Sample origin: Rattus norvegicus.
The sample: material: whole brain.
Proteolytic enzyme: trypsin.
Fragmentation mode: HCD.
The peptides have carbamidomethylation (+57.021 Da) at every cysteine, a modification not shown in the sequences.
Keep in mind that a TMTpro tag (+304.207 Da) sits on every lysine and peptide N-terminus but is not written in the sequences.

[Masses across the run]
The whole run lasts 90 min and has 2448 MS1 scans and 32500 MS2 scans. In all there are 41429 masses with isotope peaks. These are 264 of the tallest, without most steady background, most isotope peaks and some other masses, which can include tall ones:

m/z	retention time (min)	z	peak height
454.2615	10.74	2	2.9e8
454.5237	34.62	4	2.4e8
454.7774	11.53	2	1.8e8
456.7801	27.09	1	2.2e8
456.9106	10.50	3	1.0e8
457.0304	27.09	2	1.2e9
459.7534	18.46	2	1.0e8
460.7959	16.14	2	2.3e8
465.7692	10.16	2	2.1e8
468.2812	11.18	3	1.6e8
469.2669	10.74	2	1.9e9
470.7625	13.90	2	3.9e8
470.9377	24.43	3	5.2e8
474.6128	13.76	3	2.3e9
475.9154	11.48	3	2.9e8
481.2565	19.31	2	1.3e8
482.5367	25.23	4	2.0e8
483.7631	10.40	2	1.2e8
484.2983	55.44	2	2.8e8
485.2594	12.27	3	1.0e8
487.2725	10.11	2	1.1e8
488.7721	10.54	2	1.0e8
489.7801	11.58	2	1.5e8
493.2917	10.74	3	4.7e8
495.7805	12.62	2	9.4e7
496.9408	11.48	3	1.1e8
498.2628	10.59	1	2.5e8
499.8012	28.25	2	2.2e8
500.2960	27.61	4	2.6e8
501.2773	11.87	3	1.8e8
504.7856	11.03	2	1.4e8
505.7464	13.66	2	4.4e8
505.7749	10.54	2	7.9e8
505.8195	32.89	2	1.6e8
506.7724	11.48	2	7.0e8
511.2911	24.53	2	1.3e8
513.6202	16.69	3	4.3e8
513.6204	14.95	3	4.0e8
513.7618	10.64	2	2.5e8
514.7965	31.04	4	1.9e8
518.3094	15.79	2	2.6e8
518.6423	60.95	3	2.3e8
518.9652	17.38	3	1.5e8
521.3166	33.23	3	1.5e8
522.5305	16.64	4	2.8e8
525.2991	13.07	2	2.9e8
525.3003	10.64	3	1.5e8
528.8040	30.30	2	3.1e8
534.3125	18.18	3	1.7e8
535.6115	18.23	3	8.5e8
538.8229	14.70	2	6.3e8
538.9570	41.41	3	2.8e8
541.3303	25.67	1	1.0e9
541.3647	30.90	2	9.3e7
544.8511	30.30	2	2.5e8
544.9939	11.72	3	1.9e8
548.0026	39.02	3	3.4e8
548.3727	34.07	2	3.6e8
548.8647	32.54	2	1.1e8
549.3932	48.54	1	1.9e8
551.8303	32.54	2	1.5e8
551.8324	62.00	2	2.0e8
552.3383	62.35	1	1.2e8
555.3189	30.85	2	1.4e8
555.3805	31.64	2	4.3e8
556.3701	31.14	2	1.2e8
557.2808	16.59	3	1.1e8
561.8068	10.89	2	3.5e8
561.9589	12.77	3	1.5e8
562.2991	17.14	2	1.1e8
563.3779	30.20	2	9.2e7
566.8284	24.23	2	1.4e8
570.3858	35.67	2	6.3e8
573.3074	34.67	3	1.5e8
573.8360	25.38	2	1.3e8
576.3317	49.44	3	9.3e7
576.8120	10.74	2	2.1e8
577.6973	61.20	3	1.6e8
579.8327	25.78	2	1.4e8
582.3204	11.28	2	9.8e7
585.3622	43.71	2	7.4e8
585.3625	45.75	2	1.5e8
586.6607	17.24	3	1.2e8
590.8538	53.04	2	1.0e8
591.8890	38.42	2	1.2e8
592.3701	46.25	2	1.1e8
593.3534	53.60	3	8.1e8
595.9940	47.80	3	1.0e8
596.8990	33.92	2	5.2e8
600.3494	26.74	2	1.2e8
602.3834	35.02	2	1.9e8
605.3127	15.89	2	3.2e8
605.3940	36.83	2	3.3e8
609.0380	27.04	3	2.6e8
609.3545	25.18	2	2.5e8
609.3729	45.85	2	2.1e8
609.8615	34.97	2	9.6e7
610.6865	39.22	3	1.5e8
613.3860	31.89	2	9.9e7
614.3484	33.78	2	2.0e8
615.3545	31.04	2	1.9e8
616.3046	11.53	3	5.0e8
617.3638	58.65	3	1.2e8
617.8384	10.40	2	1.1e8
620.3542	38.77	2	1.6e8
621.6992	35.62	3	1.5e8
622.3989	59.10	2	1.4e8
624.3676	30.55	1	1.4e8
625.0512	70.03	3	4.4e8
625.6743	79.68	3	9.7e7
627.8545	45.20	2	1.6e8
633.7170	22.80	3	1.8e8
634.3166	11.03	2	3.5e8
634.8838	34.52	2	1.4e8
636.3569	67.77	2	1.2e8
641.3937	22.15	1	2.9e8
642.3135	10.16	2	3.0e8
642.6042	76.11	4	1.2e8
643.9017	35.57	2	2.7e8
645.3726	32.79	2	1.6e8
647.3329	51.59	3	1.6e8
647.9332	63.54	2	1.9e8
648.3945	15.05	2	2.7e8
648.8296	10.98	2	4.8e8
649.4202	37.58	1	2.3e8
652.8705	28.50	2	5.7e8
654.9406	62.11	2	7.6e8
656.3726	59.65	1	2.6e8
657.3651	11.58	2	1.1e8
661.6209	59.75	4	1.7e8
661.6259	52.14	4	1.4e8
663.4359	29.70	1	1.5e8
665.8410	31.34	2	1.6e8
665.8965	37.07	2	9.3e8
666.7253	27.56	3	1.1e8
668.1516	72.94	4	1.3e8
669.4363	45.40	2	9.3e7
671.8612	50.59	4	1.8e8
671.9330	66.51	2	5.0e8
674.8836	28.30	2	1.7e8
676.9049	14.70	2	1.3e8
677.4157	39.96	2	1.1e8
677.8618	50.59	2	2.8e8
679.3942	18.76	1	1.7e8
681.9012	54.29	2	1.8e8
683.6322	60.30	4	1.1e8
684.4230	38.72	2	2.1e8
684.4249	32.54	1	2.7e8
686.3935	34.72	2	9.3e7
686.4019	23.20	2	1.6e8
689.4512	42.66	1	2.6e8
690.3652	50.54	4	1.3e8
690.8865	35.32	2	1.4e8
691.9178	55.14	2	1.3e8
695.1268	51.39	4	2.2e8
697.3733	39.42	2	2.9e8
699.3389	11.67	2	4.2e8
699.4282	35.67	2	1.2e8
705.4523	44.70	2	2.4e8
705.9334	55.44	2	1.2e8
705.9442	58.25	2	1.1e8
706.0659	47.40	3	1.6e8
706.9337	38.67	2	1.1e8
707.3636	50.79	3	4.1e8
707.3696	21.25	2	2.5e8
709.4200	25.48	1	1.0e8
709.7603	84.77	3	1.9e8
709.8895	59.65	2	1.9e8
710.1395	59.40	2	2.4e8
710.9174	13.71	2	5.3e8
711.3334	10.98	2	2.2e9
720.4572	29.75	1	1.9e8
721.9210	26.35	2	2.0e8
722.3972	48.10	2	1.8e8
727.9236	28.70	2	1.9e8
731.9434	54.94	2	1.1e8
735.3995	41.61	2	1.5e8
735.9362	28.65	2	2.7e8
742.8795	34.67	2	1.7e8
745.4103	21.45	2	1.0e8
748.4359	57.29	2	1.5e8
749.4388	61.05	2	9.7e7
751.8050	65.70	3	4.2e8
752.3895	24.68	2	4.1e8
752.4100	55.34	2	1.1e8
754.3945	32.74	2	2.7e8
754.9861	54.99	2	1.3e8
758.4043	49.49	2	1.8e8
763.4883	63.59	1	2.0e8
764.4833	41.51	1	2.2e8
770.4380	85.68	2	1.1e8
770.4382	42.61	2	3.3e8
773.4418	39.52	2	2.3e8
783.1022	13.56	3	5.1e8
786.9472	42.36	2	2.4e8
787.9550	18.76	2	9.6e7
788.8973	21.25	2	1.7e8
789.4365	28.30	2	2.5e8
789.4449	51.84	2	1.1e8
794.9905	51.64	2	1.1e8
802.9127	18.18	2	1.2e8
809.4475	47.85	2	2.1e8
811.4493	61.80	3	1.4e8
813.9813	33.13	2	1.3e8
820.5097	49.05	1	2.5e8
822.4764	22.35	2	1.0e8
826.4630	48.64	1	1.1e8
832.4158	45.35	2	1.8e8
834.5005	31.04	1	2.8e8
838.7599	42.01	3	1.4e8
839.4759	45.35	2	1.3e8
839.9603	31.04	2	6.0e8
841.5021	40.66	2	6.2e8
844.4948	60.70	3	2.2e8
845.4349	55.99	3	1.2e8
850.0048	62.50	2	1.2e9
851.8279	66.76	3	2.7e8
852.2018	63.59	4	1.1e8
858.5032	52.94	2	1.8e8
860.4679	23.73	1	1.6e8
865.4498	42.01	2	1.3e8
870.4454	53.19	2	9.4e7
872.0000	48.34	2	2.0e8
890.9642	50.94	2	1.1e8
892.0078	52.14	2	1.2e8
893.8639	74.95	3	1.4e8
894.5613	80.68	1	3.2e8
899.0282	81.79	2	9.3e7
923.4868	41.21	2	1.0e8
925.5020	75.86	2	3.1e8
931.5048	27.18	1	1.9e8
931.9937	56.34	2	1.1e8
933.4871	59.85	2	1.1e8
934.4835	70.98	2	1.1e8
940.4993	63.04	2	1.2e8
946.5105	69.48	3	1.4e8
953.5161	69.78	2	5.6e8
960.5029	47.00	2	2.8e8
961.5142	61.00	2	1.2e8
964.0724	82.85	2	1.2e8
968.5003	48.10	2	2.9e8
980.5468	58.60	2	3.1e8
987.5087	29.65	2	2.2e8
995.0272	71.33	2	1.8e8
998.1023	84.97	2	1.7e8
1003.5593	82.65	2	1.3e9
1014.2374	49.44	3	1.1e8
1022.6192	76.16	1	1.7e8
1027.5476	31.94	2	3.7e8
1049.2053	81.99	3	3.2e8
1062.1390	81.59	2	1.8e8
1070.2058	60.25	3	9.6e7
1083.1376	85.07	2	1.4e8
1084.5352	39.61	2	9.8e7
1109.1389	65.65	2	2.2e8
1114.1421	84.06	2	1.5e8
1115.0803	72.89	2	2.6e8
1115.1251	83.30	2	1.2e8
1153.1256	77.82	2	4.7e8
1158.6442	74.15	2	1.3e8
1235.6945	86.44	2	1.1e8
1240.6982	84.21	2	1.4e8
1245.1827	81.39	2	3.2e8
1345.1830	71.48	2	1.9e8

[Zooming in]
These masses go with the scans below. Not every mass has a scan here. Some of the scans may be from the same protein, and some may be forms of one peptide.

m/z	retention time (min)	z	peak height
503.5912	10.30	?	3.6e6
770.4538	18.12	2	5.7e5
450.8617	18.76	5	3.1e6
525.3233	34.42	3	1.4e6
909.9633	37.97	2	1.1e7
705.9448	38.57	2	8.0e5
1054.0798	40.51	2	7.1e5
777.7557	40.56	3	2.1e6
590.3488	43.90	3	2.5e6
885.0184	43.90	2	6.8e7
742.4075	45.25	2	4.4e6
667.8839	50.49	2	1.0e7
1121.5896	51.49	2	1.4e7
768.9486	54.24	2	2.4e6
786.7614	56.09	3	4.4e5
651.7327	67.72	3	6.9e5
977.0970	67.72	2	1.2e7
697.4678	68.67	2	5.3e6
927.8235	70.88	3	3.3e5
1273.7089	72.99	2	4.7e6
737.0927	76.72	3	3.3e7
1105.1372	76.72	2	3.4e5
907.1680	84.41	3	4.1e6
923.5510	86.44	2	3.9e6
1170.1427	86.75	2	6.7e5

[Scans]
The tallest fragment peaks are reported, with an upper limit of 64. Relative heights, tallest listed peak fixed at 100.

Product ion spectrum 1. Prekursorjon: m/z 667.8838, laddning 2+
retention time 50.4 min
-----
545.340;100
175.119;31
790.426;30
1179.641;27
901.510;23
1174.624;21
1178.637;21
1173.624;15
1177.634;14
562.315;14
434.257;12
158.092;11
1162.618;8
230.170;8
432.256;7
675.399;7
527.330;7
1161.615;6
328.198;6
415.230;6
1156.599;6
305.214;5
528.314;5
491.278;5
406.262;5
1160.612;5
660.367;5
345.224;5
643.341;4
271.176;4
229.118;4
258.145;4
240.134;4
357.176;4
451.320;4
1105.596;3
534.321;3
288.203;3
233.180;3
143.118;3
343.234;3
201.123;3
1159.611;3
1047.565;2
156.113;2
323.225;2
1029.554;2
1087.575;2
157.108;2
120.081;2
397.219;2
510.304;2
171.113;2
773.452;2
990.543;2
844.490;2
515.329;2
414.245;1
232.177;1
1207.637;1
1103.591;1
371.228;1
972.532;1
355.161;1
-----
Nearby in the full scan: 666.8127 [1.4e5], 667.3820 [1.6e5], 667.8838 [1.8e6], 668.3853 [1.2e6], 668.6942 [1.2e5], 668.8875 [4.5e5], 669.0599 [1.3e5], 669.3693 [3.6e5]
Proposed peptides:
1. EGALDLSGLR	99%
Protein: Phosphoenolpyruvate carboxykinase [GTP], mitochondrial (Pck2, F1LQJ7)
Identified fragments:
  175.119 y1
  288.203 y2
  345.224 y3
  432.256 y4
  545.340 y5
  660.367 y6
  773.452 y7
  844.490 y8
  901.510 y9
  434.257 b1
  491.278 b2
  562.315 b3
  675.399 b4
  790.426 b5
  990.543 b7
  1047.565 b8
  157.108 y1-H2O
  158.092 y1-NH3
  271.176 y2-NH3
  328.198 y3-NH3
  414.245 y4-H2O
  415.230 y4-NH3
  527.330 y5-H2O
  528.314 y5-NH3
  643.341 y6-NH3
  972.532 b7-H2O
  1029.554 b8-H2O
  406.262 a1
  534.321 a3
  143.118 int. GL-CO
  171.113 int. GL
  201.123 int. LS
  229.118 int. LD
  240.134 int. LSG-H2O
  258.145 int. LSG
  357.176 int. GALD
  371.228 int. LSGL
  305.214 whole tag

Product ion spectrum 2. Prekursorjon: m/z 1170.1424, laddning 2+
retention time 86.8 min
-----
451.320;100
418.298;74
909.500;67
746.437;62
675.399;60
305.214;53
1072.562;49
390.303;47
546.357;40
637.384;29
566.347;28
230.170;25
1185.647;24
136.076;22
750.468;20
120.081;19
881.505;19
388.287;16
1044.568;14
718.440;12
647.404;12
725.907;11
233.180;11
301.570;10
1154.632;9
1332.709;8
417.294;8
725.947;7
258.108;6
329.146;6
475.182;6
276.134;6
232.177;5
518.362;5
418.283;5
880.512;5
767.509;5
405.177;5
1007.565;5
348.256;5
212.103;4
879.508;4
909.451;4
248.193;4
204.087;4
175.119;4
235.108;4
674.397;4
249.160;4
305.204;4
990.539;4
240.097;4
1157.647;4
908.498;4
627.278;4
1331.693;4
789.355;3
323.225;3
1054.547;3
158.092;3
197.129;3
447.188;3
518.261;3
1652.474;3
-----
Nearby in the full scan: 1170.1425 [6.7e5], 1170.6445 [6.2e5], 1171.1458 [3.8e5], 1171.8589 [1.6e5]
Proposed peptides:
1. LQEAYYIFQELADK	99%
Protein: Coatomer subunit epsilon (Cope, A6KA59)
Identified fragments:
  451.320 y1
  566.347 y2
  637.384 y3
  750.468 y4
  879.508 y5
  1007.565 y6
  1154.632 y7
  418.298 b1
  546.357 b2
  675.399 b3
  746.437 b4
  909.500 b5
  1072.562 b6
  1185.647 b7
  1332.709 b8
  990.539 y6-NH3
  1054.547 b6-H2O
  390.303 a1
  518.362 a2
  647.404 a3
  718.440 a4
  881.505 a5
  1044.568 a6
  1157.647 a7
  235.108 int. AY
  240.097 int. QE-H2O
  258.108 int. QE
  276.134 int. FQ
  329.146 int. QEA
  405.177 int. FQE
  518.261 int. IFQE
  120.081 F immonium
  136.076 Y immonium
  305.214 whole tag

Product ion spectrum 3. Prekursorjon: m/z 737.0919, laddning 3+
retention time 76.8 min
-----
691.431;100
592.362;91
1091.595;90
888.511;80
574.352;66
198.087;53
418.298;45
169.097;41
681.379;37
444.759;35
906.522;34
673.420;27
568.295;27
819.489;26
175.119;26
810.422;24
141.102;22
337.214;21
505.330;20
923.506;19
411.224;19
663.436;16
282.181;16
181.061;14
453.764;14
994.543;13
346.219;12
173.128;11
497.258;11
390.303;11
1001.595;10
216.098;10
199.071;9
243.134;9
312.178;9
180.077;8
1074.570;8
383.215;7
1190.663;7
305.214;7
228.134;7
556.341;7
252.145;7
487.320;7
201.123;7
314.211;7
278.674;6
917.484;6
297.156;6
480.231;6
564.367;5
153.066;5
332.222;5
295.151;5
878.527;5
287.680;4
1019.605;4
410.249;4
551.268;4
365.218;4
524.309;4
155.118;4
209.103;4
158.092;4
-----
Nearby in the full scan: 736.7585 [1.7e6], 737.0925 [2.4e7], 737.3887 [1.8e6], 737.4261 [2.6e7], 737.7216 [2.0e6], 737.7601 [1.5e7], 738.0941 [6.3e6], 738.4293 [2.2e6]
Proposed peptides:
1. ISSVQSIVPALEIANAHR	99%
Protein: 60 kDa heat shock protein, mitochondrial (Hspd1, P63039)
Identified fragments:
  175.119 y1
  312.178 y2
  383.215 y3
  497.258 y4
  568.295 y5
  681.379 y6
  810.422 y7
  923.506 y8
  994.543 y9
  1091.595 y10
  1190.663 y11
  418.298 b1
  505.330 b2
  592.362 b3
  691.431 b4
  819.489 b5
  906.522 b6
  1019.605 b7
  158.092 y1-NH3
  295.151 y2-NH3
  480.231 y4-NH3
  551.268 y5-NH3
  1074.570 y10-NH3
  487.320 b2-H2O
  574.352 b3-H2O
  673.420 b4-H2O
  888.511 b6-H2O
  1001.595 b7-H2O
  390.303 a1
  564.367 a3
  663.436 a4
  878.527 a6
  141.102 int. PA-CO
  169.097 int. PA
  173.128 int. SI-CO
  198.087 int. QS-H2O
  201.123 int. SI
  209.103 int. AH
  216.098 int. QS
  228.134 int. VQ
  243.134 int. LE
  282.181 int. PAL
  411.224 int. PALE
  524.309 int. PALEI
  305.214 whole tag

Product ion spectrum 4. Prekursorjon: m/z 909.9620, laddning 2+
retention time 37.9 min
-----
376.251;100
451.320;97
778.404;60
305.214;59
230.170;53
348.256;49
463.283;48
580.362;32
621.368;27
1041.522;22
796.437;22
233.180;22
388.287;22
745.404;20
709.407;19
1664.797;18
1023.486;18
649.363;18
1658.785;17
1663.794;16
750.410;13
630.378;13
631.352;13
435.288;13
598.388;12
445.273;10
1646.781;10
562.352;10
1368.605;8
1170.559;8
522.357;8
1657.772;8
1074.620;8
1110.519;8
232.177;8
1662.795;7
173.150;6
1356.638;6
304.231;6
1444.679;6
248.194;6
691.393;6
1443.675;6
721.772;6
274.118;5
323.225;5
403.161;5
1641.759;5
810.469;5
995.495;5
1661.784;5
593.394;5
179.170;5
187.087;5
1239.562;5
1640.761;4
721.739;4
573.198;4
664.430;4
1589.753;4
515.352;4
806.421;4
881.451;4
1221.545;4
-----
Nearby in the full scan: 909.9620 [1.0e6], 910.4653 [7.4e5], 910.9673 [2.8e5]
Proposed peptides:
1. ASWEMNSEEK	99%
Protein: Peptidyl-prolyl cis-trans isomerase FKBP4 (Fkbp4, Q9QVC8)
Identified fragments:
  451.320 y1
  580.362 y2
  709.407 y3
  796.437 y4
  1041.522 y6
  1170.559 y7
  1356.638 y8
  1443.675 y9
  376.251 b1
  463.283 b2
  649.363 b3
  778.404 b4
  1023.486 b6
  1110.519 b7
  1239.562 b8
  1368.605 b9
  562.352 y2-H2O
  691.393 y3-H2O
  445.273 b2-H2O
  631.352 b3-H2O
  1221.545 b8-H2O
  348.256 a1
  435.288 a2
  621.368 a3
  750.410 a4
  995.495 a6
  274.118 int. SW
  403.161 int. SWE
  305.214 whole tag
  1444.679 y9 isotope

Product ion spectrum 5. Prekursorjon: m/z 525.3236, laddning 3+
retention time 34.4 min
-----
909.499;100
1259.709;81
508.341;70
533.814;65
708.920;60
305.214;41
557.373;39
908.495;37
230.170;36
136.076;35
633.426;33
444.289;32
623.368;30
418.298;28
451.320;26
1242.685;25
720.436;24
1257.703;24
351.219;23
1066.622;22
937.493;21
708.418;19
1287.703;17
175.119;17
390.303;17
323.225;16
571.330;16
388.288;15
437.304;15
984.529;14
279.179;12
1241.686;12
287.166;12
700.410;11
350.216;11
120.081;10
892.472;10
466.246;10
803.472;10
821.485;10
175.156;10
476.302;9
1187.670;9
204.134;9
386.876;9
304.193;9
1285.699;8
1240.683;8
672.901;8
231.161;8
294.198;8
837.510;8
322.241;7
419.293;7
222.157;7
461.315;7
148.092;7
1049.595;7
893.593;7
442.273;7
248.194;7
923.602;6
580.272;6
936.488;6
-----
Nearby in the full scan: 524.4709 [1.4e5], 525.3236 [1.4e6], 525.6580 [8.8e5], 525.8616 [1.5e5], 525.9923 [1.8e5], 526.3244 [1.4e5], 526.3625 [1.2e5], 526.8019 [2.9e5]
Proposed peptides:
1. RLYTLDGK	99%
Protein: Serine/threonine-protein kinase DCLK1 (Dclk1, A0A8I5ZWQ8)
Identified fragments:
  451.320 y1
  508.341 y2
  623.368 y3
  461.315 b1
  231.161 b1^2
  476.302 b5^2
  1066.622 b6
  533.814 b6^2
  557.373 b2-NH3
  720.436 b3-NH3
  821.485 b4-NH3
  1049.595 b6-NH3
  136.076 Y immonium
  305.214 whole tag

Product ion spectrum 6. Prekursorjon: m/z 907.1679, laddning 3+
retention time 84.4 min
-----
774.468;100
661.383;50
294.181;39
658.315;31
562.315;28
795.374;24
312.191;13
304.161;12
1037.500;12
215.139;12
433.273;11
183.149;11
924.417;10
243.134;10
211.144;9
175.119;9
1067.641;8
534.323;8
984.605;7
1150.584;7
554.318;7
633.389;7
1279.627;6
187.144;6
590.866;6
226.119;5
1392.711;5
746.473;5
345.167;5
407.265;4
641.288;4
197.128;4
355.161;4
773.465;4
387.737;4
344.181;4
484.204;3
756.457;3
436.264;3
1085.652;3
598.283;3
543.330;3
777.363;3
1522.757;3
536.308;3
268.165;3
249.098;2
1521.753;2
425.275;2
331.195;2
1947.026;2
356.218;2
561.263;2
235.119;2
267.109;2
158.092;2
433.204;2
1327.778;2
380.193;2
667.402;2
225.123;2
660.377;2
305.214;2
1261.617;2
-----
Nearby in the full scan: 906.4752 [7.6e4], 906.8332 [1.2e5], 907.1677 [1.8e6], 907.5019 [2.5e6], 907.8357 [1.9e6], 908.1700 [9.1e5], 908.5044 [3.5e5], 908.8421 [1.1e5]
Proposed peptides:
1. QEVLPLTLELEILEHPQEER	99%
Protein: Eukaryotic translation initiation factor 4 gamma, 3 (Eif4g3, A0A8I6A378)
Identified fragments:
  175.119 y1
  304.161 y2
  433.204 y3
  561.263 y4
  658.315 y5
  795.374 y6
  924.417 y7
  1037.500 y8
  1150.584 y9
  1279.627 y10
  1392.711 y11
  1521.753 y12
  433.273 b1
  562.315 b2
  661.383 b3
  774.468 b4
  984.605 b6
  1085.652 b7
  1327.778 b9
  158.092 y1-NH3
  641.288 y5-NH3
  777.363 y6-H2O
  1261.617 y10-H2O
  756.457 b4-H2O
  1067.641 b7-H2O
  534.323 a2
  633.389 a3
  746.473 a4
  183.149 int. LP-CO
  187.144 int. LT-CO
  197.128 int. LT-H2O
  211.144 int. LP
  215.139 int. LT
  225.123 int. LE-H2O
  226.119 int. PQ
  235.119 int. HP
  243.134 int. LE
  249.098 int. EH-H2O
  267.109 int. EH
  294.181 int. PLT-H2O
  312.191 int. PLT
  344.181 int. TLE
  355.161 int. PQE
  356.218 int. LEL
  380.193 int. LEH
  425.275 int. LPLT
  484.204 int. PQEE
  554.318 int. PLTLE
  667.402 int. PLTLEL
  305.214 whole tag
  1522.757 y12 isotope

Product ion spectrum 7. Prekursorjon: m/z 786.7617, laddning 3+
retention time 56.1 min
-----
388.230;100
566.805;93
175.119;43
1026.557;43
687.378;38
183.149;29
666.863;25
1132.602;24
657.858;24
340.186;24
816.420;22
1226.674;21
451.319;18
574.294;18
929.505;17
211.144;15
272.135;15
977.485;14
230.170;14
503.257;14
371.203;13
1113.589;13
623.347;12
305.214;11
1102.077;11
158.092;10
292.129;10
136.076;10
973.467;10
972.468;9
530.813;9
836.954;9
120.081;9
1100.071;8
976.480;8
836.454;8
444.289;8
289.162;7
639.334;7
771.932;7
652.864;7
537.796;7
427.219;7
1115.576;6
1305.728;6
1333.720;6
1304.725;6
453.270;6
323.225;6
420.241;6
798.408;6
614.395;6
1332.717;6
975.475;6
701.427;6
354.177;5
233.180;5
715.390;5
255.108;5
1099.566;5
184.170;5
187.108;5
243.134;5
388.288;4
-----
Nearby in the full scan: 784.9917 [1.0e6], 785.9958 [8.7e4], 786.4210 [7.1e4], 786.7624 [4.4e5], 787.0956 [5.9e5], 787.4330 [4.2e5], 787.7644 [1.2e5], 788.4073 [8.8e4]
Proposed peptides:
1. RLGSQGGGDLSPLELADVNR	99%
Protein: Protein FAM234B (Fam234b, D3ZWJ9)
Identified fragments:
  175.119 y1
  289.162 y2
  388.230 y3
  503.257 y4
  574.294 y5
  687.378 y6
  816.420 y7
  929.505 y8
  1026.557 y9
  1113.589 y10
  1226.674 y11
  1132.602 b9
  566.805 b9^2
  623.347 b10^2
  1332.717 b11
  666.863 b11^2
  715.390 b12^2
  771.932 b13^2
  836.454 b14^2
  158.092 y1-NH3
  272.135 y2-NH3
  371.203 y3-NH3
  798.408 y7-H2O
  614.395 b3-NH3
  701.427 b4-NH3
  1115.576 b9-NH3
  657.858 b11-H2O^2
  1304.725 a11
  183.149 int. PL-CO
  211.144 int. PL
  243.134 int. LE
  340.186 int. PLE
  427.219 int. SPLE
  453.270 int. PLEL
  639.334 int. PLELAD
  305.214 whole tag
  836.954 b14^2 isotope
  1305.728 a11 isotope
  1333.720 b11 isotope

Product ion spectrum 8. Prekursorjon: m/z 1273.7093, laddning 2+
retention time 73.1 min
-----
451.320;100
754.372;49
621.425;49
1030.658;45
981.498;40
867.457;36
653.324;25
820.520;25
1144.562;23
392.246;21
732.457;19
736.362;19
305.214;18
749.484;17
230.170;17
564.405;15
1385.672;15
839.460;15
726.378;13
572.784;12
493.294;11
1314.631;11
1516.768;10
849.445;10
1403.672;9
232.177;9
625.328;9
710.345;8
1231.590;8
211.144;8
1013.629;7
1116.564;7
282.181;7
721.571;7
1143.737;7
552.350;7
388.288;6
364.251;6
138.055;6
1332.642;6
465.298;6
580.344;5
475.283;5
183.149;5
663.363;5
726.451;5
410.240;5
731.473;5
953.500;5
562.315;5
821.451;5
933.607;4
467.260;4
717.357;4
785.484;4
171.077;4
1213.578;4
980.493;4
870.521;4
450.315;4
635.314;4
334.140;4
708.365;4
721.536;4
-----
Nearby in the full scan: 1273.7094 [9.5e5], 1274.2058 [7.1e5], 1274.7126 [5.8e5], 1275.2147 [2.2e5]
Proposed peptides:
1. STCTINYSTALPLAQGIK	99%
Protein: Alpha-aminoadipic semialdehyde dehydrogenase (Aldh7a1, Q64057)
Identified fragments:
  451.320 y1
  564.405 y2
  621.425 y3
  749.484 y4
  820.520 y5
  933.607 y6
  1030.658 y7
  1143.737 y8
  392.246 b1
  493.294 b2
  653.324 b3
  754.372 b4
  867.457 b5
  981.498 b6
  1144.562 b7
  1231.590 b8
  1332.642 b9
  1403.672 b10
  1516.768 b11
  731.473 y4-H2O
  732.457 y4-NH3
  1013.629 y7-NH3
  475.283 b2-H2O
  635.314 b3-H2O
  736.362 b4-H2O
  849.445 b5-H2O
  1213.578 b8-H2O
  1314.631 b9-H2O
  1385.672 b10-H2O
  364.251 a1
  465.298 a2
  625.328 a3
  726.378 a4
  839.460 a5
  953.500 a6
  1116.564 a7
  183.149 int. LP-CO
  211.144 int. LP
  282.181 int. ALP
  410.240 int. PLAQ
  467.260 int. PLAQG
  580.344 int. PLAQGI
  305.214 whole tag

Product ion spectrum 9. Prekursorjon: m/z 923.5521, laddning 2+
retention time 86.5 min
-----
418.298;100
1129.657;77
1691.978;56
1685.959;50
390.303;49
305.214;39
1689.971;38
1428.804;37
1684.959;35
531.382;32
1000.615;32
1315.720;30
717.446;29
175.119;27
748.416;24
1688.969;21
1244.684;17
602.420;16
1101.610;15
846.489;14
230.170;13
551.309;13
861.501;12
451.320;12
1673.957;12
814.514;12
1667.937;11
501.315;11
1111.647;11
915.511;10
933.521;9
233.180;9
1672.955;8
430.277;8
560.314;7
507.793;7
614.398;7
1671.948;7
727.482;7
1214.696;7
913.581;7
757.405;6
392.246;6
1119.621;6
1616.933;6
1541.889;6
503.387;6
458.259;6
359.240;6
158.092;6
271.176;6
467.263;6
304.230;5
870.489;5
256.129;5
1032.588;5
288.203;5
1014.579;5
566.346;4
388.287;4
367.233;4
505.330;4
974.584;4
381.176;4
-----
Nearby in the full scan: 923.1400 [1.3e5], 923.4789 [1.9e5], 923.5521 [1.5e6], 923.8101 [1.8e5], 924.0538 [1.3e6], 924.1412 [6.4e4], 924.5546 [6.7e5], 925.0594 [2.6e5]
Proposed peptides:
1. LIADESVSLLAAALR	99%
Protein: Monofunctional C1-tetrahydrofolate synthase, mitochondrial (Mthfd1l, B2GUZ3)
Identified fragments:
  175.119 y1
  288.203 y2
  359.240 y3
  430.277 y4
  501.315 y5
  614.398 y6
  727.482 y7
  814.514 y8
  913.581 y9
  1000.615 y10
  1129.657 y11
  1244.684 y12
  1315.720 y13
  1428.804 y14
  418.298 b1
  531.382 b2
  602.420 b3
  717.446 b4
  846.489 b5
  933.521 b6
  1032.588 b7
  1119.621 b8
  158.092 y1-NH3
  271.176 y2-NH3
  1111.647 y11-H2O
  915.511 b6-H2O
  1014.579 b7-H2O
  1101.610 b8-H2O
  1214.696 b9-H2O
  390.303 a1
  503.387 a2
  305.214 whole tag

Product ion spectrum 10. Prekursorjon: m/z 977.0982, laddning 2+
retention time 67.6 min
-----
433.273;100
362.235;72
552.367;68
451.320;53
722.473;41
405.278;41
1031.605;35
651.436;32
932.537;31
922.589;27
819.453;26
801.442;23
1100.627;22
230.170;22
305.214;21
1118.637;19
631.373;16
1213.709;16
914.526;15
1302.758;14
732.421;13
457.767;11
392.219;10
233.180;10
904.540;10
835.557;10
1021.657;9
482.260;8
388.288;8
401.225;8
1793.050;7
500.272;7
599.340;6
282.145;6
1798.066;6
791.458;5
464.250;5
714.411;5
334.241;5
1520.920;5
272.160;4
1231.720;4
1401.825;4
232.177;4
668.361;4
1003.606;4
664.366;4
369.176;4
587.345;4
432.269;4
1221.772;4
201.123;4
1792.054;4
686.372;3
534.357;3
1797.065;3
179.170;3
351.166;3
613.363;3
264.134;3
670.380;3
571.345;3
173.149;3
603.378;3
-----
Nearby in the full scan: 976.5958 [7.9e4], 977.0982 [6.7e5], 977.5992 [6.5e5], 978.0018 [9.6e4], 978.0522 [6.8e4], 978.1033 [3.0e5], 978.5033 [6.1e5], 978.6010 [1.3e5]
Proposed peptides:
1. GAPTTSLVSIAVTK	99%
Protein: Alpha-aminoadipic semialdehyde dehydrogenase (Aldh7a1, Q64057)
Identified fragments:
  451.320 y1
  552.367 y2
  651.436 y3
  722.473 y4
  835.557 y5
  922.589 y6
  1021.657 y7
  1221.772 y9
  1520.920 y12
  362.235 b1
  433.273 b2
  631.373 b4
  732.421 b5
  819.453 b6
  932.537 b7
  1031.605 b8
  1118.637 b9
  1231.720 b10
  1302.758 b11
  1401.825 b12
  534.357 y2-H2O
  613.363 b4-H2O
  714.411 b5-H2O
  801.442 b6-H2O
  914.526 b7-H2O
  1100.627 b9-H2O
  1213.709 b10-H2O
  334.241 a1
  405.278 a2
  603.378 a4
  791.458 a6
  904.540 a7
  1003.606 a8
  201.123 int. SL
  272.160 int. SIA
  500.272 int. PTTSL
  599.340 int. PTTSLV
  305.214 whole tag

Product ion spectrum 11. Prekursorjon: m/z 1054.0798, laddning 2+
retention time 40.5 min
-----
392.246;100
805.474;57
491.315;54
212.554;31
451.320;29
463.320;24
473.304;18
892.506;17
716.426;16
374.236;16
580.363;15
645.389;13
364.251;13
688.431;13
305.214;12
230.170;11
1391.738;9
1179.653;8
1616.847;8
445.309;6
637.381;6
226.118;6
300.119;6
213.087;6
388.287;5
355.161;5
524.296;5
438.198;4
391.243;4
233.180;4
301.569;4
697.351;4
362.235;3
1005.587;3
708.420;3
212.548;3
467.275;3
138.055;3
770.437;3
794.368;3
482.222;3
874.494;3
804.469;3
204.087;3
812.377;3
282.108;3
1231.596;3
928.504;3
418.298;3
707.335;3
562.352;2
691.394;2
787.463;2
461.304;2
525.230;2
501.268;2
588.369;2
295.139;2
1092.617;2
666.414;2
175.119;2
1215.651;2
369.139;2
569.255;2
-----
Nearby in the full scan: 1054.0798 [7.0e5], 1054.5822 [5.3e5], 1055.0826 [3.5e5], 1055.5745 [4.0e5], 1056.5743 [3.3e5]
Proposed peptides:
1. SVPGAPDSSLSPQEK	99%
Protein: tRNA 4-demethylwyosine synthase (AdoMet-dependent) (Tyw1, A0ABZ3NNP0)
Identified fragments:
  451.320 y1
  580.363 y2
  708.420 y3
  805.474 y4
  892.506 y5
  1005.587 y6
  1092.617 y7
  1179.653 y8
  1391.738 y10
  1616.847 y13
  392.246 b1
  491.315 b2
  588.369 b3
  645.389 b4
  716.426 b5
  928.504 b7
  1215.651 b10
  562.352 y2-H2O
  691.394 y3-NH3
  787.463 y4-H2O
  874.494 y5-H2O
  473.304 b2-H2O
  364.251 a1
  463.320 a2
  688.431 a5
  213.087 int. PD
  226.118 int. PQ
  282.108 int. PDS-H2O
  300.119 int. PDS
  355.161 int. PQE
  438.198 int. PGAPD
  525.230 int. PGAPDS
  305.214 whole tag

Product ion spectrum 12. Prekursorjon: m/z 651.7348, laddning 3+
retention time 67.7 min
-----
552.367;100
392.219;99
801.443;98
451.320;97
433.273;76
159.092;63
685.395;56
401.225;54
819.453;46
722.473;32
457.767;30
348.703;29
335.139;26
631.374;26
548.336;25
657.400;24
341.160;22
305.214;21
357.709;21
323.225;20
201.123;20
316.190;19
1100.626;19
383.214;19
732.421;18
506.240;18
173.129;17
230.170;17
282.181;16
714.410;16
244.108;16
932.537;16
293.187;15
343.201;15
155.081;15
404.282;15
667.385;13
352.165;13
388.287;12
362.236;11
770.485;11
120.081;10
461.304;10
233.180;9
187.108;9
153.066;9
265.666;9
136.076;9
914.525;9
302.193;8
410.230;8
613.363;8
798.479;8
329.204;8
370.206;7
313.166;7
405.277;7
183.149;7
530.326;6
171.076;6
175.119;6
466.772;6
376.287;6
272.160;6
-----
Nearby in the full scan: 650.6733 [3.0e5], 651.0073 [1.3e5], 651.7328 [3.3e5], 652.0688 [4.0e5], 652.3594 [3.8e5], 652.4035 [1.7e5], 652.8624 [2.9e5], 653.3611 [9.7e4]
The same neutral mass as scan 10, at another charge and at about the same time. The peaks in common include scan 10's b2, b4, b5, b6, b7, y1, y2 and y4.
Proposed peptides:
1. GAPTTSLVSIAVTK	99%
Protein: Alpha-aminoadipic semialdehyde dehydrogenase (Aldh7a1, Q64057)
Identified fragments:
  451.320 y1
  552.367 y2
  722.473 y4
  362.236 b1
  433.273 b2
  530.326 b3
  631.374 b4
  732.421 b5
  819.453 b6
  932.537 b7
  613.363 b4-H2O
  714.410 b5-H2O
  801.443 b6-H2O
  914.525 b7-H2O
  1100.626 b9-H2O
  405.277 a2
  272.160 int. SIA
  305.214 whole tag

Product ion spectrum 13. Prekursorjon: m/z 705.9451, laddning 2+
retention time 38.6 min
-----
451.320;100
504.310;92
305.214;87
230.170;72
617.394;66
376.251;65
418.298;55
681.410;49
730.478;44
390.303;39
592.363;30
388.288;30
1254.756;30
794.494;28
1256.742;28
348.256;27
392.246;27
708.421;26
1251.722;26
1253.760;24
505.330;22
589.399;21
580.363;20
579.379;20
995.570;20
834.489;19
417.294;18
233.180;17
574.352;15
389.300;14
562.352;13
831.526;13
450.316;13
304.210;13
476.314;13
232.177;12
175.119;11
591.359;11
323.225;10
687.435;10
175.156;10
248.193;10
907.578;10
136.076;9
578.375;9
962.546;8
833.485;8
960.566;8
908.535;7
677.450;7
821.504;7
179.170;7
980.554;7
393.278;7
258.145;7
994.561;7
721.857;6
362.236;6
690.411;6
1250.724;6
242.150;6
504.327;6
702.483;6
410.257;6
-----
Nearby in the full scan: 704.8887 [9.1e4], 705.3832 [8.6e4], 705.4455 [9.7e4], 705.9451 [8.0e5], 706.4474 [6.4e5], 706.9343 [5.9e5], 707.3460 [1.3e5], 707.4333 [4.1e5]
Proposed peptides:
1. AQIITEK	99%
Protein: Reticulon-4 (Rtn4, Q9JK11)
Identified fragments:
  451.320 y1
  580.363 y2
  681.410 y3
  794.494 y4
  907.578 y5
  376.251 b1
  504.310 b2
  617.394 b3
  730.478 b4
  831.526 b5
  960.566 b6
  562.352 y2-H2O
  348.256 a1
  476.314 a2
  589.399 a3
  702.483 a4
  305.214 whole tag

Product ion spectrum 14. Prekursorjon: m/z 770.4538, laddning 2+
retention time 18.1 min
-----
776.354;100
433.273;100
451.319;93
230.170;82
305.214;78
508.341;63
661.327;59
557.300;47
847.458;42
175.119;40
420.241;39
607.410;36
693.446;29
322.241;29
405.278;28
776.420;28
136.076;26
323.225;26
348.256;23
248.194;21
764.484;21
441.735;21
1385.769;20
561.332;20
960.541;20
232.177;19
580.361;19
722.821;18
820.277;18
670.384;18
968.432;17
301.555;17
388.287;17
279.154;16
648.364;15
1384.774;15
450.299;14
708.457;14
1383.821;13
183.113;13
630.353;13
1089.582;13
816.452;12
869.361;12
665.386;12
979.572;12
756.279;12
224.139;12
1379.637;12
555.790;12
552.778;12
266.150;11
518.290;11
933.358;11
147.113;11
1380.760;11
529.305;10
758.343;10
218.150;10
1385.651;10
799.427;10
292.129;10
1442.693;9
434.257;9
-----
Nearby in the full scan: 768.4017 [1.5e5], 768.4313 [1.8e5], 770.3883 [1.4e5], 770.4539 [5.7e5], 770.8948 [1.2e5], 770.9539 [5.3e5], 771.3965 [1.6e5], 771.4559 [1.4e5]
Proposed peptides:
1. QQSQALEK	99%
Protein: A-kinase anchoring protein 9 (Akap9, A0A0G2K548)
Identified fragments:
  451.319 y1
  580.361 y2
  693.446 y3
  764.484 y4
  979.572 y6
  433.273 b1
  561.332 b2
  648.364 b3
  776.420 b4
  847.458 b5
  960.541 b6
  1089.582 b7
  630.353 b3-H2O
  405.278 a1
  305.214 whole tag

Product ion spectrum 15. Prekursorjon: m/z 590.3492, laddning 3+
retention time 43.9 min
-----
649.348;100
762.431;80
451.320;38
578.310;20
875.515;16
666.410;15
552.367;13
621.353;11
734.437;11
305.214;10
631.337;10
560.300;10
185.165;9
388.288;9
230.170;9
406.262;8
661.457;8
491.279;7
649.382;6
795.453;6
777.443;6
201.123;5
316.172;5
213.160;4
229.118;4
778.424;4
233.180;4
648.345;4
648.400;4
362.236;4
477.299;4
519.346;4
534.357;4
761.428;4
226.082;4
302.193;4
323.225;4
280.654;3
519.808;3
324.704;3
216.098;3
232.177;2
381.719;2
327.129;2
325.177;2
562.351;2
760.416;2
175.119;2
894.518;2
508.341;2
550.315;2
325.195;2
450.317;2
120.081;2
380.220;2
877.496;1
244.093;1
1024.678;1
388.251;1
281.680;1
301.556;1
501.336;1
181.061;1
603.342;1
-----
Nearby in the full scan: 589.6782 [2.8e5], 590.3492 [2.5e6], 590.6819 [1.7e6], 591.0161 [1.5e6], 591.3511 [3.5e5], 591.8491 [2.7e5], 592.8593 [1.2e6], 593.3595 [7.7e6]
Proposed peptides:
1. GESAILVENTK	99%
Protein: Reticulon-4 (Rtn4, Q9JK11)
Identified fragments:
  451.320 y1
  552.367 y2
  666.410 y3
  795.453 y4
  894.518 y5
  362.236 b1
  491.279 b2
  578.310 b3
  649.348 b4
  762.431 b5
  875.515 b6
  534.357 y2-H2O
  648.400 y3-H2O
  649.382 y3-NH3
  324.704 y3-H2O^2
  325.195 y3-NH3^2
  777.443 y4-H2O
  778.424 y4-NH3
  877.496 y5-NH3
  560.300 b3-H2O
  631.337 b4-H2O
  550.315 a3
  621.353 a4
  734.437 a5
  185.165 int. LV-CO
  201.123 int. VE-CO
  213.160 int. LV
  216.098 int. NT
  226.082 int. EN-H2O
  229.118 int. VE
  244.093 int. EN
  305.214 whole tag

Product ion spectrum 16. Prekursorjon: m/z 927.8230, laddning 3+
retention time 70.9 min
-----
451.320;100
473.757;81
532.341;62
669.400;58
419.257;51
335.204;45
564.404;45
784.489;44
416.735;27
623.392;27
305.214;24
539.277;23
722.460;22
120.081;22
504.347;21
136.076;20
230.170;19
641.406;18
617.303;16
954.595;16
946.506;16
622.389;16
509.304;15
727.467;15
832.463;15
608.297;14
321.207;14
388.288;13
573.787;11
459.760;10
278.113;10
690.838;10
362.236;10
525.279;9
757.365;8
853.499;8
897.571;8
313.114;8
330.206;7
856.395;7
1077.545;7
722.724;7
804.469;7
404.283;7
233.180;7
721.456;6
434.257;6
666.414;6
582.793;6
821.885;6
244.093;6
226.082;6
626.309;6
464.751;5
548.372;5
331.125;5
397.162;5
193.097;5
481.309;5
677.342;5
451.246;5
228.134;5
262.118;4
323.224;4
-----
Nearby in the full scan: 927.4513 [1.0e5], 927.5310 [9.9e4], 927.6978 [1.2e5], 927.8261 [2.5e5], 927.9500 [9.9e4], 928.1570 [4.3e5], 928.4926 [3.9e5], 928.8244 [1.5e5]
Proposed peptides:
1. NIHYNMSSFNESVGLGYLK	99%
Protein: 1-phosphatidylinositol 4,5-bisphosphate phosphodiesterase beta-4 (Plcb4, Q9QW07)
Identified fragments:
  451.320 y1
  564.404 y2
  727.467 y3
  784.489 y4
  897.571 y5
  954.595 y6
  419.257 b1
  532.341 b2
  669.400 b3
  335.204 b3^2
  832.463 b4
  416.735 b4^2
  946.506 b5
  473.757 b5^2
  1077.545 b6
  539.277 b6^2
  582.793 b7^2
  626.309 b8^2
  464.751 b5-H2O^2
  573.787 b7-H2O^2
  617.303 b8-H2O^2
  690.838 b9-H2O^2
  856.395 b12-NH3^2
  504.347 a2
  641.406 a3
  804.469 a4
  226.082 int. NE-H2O
  228.134 int. GLG
  244.093 int. NE
  262.118 int. FN
  278.113 int. YN
  313.114 int. NES-H2O
  331.125 int. NES
  120.081 F immonium
  136.076 Y immonium
  305.214 whole tag

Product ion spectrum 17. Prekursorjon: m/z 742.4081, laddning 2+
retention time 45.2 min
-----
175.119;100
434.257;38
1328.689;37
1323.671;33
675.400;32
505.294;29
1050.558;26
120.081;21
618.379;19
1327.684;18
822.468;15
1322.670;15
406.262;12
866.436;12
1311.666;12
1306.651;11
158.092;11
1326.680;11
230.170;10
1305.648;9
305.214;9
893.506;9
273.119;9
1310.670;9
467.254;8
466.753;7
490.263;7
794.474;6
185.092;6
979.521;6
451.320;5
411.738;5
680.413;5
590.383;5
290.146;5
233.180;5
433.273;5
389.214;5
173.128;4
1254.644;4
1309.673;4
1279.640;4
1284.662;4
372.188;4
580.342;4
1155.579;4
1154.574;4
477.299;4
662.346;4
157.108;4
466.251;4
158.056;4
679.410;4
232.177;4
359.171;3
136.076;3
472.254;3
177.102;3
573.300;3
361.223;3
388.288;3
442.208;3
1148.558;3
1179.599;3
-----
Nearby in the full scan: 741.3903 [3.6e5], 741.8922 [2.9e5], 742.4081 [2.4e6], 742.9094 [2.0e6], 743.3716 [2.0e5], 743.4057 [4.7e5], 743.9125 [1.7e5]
Proposed peptides:
1. EAIGFATTVDR	99%
Protein: E3 ubiquitin-protein ligase (Ubr2, D5MTH0)
Identified fragments:
  175.119 y1
  290.146 y2
  389.214 y3
  490.263 y4
  662.346 y6
  866.436 y8
  979.521 y9
  1050.558 y10
  434.257 b1
  505.294 b2
  618.379 b3
  675.400 b4
  822.468 b5
  893.506 b6
  157.108 y1-H2O
  158.092 y1-NH3
  273.119 y2-NH3
  372.188 y3-NH3
  472.254 y4-H2O
  573.300 y5-H2O
  406.262 a1
  477.299 a2
  590.383 a3
  794.474 a5
  120.081 F immonium
  305.214 whole tag

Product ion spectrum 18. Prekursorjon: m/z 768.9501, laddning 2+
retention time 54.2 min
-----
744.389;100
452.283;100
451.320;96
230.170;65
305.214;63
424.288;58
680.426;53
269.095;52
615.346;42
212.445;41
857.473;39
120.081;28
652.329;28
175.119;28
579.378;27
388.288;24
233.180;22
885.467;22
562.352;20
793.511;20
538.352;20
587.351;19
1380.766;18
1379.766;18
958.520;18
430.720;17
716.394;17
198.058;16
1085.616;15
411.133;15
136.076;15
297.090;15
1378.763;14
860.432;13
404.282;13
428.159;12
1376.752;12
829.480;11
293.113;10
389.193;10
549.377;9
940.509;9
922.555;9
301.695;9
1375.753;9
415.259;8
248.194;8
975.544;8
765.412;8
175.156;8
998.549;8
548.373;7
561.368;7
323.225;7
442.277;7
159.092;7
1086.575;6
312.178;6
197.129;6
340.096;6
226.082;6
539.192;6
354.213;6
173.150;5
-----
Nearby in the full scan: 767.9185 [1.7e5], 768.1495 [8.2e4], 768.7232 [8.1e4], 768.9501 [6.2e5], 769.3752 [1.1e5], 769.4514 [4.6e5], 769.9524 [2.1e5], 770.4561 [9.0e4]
Proposed peptides:
1. FYELTQK	99%
Protein: 1-phosphatidylinositol 4,5-bisphosphate phosphodiesterase beta-4 (Plcb4, Q9QW07)
Identified fragments:
  451.320 y1
  579.378 y2
  680.426 y3
  793.511 y4
  922.555 y5
  1085.616 y6
  452.283 b1
  615.346 b2
  744.389 b3
  857.473 b4
  958.520 b5
  1086.575 b6
  561.368 y2-H2O
  562.352 y2-NH3
  940.509 b5-H2O
  424.288 a1
  587.351 a2
  716.394 a3
  829.480 a4
  293.113 int. YE
  120.081 F immonium
  136.076 Y immonium
  305.214 whole tag

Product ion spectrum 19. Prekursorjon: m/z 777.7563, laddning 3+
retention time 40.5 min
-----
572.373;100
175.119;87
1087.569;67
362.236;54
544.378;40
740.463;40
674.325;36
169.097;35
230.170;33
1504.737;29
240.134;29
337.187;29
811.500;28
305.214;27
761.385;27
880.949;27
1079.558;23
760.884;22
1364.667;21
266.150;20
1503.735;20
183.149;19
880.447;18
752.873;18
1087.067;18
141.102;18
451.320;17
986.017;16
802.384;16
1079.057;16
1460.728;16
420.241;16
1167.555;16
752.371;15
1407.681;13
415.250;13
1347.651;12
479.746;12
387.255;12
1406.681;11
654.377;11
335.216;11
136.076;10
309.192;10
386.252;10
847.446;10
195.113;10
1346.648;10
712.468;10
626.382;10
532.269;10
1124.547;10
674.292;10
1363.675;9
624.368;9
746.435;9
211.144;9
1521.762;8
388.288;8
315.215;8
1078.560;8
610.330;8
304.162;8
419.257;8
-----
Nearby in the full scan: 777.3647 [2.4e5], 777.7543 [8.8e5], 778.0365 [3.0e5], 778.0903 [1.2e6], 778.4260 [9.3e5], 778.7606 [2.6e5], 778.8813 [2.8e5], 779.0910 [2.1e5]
Proposed peptides:
1. GPLPAAPPAAPERQPSWER	99%
Protein: Reticulon-4 (Rtn4, Q9JK11)
Identified fragments:
  175.119 y1
  304.162 y2
  674.325 y5
  802.384 y6
  479.746 y7^2
  760.884 y13^2
  880.447 y16^2
  362.236 b1
  572.373 b3
  740.463 b5
  811.500 b6
  1167.555 y9-NH3
  1406.681 y12-NH3
  1503.735 y13-NH3
  752.371 y13-NH3^2
  544.378 a3
  712.468 a5
  141.102 int. PA-CO
  169.097 int. PA
  183.149 int. PL-CO
  195.113 int. PP
  211.144 int. PL
  240.134 int. PAA
  266.150 int. APP
  337.187 int. PAAP
  305.214 whole tag
  752.873 y13-NH3^2 isotope
  761.385 y13^2 isotope
  880.949 y16^2 isotope
  1407.681 y12-NH3 isotope
  1504.737 y13-NH3 isotope

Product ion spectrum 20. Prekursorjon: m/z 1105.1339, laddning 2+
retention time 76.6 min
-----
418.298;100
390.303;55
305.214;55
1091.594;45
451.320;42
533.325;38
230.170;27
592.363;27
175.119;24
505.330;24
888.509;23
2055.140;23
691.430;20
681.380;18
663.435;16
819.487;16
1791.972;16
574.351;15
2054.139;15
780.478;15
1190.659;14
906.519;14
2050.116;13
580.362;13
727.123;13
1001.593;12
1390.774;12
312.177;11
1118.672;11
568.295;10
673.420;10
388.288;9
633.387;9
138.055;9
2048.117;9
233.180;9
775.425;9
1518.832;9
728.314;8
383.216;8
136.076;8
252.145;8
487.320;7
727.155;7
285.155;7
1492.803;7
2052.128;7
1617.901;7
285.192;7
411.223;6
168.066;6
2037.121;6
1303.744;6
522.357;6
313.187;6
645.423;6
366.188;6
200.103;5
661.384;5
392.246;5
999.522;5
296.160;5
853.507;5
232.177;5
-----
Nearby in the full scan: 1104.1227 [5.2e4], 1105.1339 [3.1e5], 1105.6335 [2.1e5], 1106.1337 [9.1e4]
Same neutral mass as scan 3, at another charge and at about the same time. The peaks in common include that scan's b6, y1, y2, y3, y5, y6, y10 and y11.
Proposed peptides:
1. ISSVQSIVPALEIANAHR	99%
Protein: 60 kDa heat shock protein, mitochondrial (Hspd1, P63039)
Identified fragments:
  175.119 y1
  312.177 y2
  383.216 y3
  568.295 y5
  681.380 y6
  1091.594 y10
  1190.659 y11
  1303.744 y12
  1390.774 y13
  1518.832 y14
  1617.901 y15
  1791.972 y17
  418.298 b1
  505.330 b2
  592.363 b3
  691.430 b4
  819.487 b5
  906.519 b6
  1118.672 b8
  366.188 y3-NH3
  487.320 b2-H2O
  574.351 b3-H2O
  673.420 b4-H2O
  888.509 b6-H2O
  1001.593 b7-H2O
  390.303 a1
  663.435 a4
  411.223 int. PALE
  305.214 whole tag

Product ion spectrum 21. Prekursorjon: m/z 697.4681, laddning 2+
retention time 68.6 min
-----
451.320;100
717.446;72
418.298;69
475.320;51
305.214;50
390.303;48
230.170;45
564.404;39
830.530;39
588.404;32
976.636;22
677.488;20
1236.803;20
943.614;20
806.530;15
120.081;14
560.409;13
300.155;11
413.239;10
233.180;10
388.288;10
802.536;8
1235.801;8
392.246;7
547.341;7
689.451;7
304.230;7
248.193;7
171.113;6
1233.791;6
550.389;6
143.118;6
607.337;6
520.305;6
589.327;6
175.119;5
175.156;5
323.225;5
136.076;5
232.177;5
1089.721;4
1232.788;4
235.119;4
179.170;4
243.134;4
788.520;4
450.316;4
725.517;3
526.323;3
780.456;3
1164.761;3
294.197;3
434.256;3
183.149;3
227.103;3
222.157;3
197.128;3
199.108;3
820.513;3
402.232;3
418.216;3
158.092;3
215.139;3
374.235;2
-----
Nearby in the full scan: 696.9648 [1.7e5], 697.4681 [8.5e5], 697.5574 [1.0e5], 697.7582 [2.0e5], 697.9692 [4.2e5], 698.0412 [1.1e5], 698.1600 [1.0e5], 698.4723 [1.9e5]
Proposed peptides:
1. IGIEIIK	85%
Protein: 60 kDa heat shock protein, mitochondrial (Hspd1, P63039)
Identified fragments:
  451.320 y1
  564.404 y2
  677.488 y3
  806.530 y4
  976.636 y6
  418.298 b1
  475.320 b2
  588.404 b3
  717.446 b4
  830.530 b5
  943.614 b6
  788.520 y4-H2O
  390.303 a1
  560.409 a3
  689.451 a4
  802.536 a5
  143.118 int. GI-CO
  171.113 int. GI
  215.139 int. IE-CO
  243.134 int. IE
  300.155 int. GIE
  413.239 int. GIEI
  305.214 whole tag

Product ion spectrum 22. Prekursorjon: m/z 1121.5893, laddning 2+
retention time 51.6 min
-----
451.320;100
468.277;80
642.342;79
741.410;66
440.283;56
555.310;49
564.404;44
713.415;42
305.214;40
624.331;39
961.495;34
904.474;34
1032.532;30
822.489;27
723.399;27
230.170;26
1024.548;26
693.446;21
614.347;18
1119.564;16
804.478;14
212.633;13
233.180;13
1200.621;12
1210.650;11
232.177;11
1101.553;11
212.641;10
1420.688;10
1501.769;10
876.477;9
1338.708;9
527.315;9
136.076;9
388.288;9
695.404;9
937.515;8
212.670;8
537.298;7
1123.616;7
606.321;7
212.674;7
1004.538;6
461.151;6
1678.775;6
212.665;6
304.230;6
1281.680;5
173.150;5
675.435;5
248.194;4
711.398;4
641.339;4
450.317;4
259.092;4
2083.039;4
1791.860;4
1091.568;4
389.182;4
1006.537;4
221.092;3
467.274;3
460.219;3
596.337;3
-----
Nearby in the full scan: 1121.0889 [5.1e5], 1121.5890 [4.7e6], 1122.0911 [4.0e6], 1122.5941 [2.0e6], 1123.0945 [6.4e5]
Proposed peptides:
1. YSSVYGASVSDEELK	99%
Protein: Coiled-coil-helix-coiled-coil-helix domain containing 3 (Chchd3, A0A8I6AD55)
Identified fragments:
  451.320 y1
  564.404 y2
  693.446 y3
  822.489 y4
  937.515 y5
  1024.548 y6
  1123.616 y7
  1210.650 y8
  1281.680 y9
  1338.708 y10
  1501.769 y11
  468.277 b1
  555.310 b2
  642.342 b3
  741.410 b4
  904.474 b5
  961.495 b6
  1032.532 b7
  1119.564 b8
  1420.688 b11
  1678.775 b13
  1791.860 b14
  675.435 y3-H2O
  804.478 y4-H2O
  1006.537 y6-H2O
  537.298 b2-H2O
  624.331 b3-H2O
  723.399 b4-H2O
  1101.553 b8-H2O
  1200.621 b9-H2O
  440.283 a1
  527.315 a2
  614.347 a3
  713.415 a4
  876.477 a5
  1004.538 a7
  1091.568 a8
  221.092 int. YG
  259.092 int. EE
  461.151 int. SDEE
  136.076 Y immonium
  305.214 whole tag

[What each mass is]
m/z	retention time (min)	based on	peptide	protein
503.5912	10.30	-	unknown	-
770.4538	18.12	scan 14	QQSQALEK	Akap9
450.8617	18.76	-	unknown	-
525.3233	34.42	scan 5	RLYTLDGK	Dclk1
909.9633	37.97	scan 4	ASWEMNSEEK	Fkbp4
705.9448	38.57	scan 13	AQIITEK	Rtn4
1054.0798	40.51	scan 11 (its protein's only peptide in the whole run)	SVPGAPDSSLSPQEK	Tyw1 (rests on one peptide)
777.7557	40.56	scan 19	GPLPAAPPAAPERQPSWER	Rtn4
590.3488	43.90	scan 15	GESAILVENTK	Rtn4
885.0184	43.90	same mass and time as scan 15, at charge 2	GESAILVENTK	Rtn4
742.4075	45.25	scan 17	EAIGFATTVDR	Ubr2
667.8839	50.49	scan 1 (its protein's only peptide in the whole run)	EGALDLSGLR	Pck2 (rests on one peptide)
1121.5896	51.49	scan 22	YSSVYGASVSDEELK	Chchd3
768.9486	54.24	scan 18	FYELTQK	Plcb4
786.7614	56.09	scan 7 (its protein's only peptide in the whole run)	RLGSQGGGDLSPLELADVNR	Fam234b (rests on one peptide)
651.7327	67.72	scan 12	GAPTTSLVSIAVTK	Aldh7a1
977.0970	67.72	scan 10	GAPTTSLVSIAVTK	Aldh7a1
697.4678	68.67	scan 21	IGIEIIK	Hspd1
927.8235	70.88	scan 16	NIHYNMSSFNESVGLGYLK	Plcb4
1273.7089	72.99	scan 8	STCTINYSTALPLAQGIK	Aldh7a1
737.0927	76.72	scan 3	ISSVQSIVPALEIANAHR	Hspd1
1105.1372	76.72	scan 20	ISSVQSIVPALEIANAHR	Hspd1
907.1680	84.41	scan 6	QEVLPLTLELEILEHPQEER	Eif4g3
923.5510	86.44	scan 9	LIADESVSLLAAALR	Mthfd1l
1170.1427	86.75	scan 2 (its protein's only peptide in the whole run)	LQEAYYIFQELADK	Cope (rests on one peptide)

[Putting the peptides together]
- Scans 3, 20 and 21: 2 peptides of 60 kDa heat shock protein, mitochondrial (Hspd1, P63039). These scans cover residues 251-268 and 463-469 of its 573 residues.
- Scans 8, 10 and 12: 2 peptides of Alpha-aminoadipic semialdehyde dehydrogenase (Aldh7a1, Q64057). These scans cover residues 219-232 and 520-537 of its 539 residues.
- Scans 13, 15 and 19: 3 peptides of Reticulon-4 (Rtn4, Q9JK11). These scans cover residues 92-110, 298-308 and 480-486 of its 1163 residues.
- Scans 16 and 18: 2 peptides of 1-phosphatidylinositol 4,5-bisphosphate phosphodiesterase beta-4 (Plcb4, Q9QW07). These scans cover residues 209-215 and 587-605 of its 1175 residues.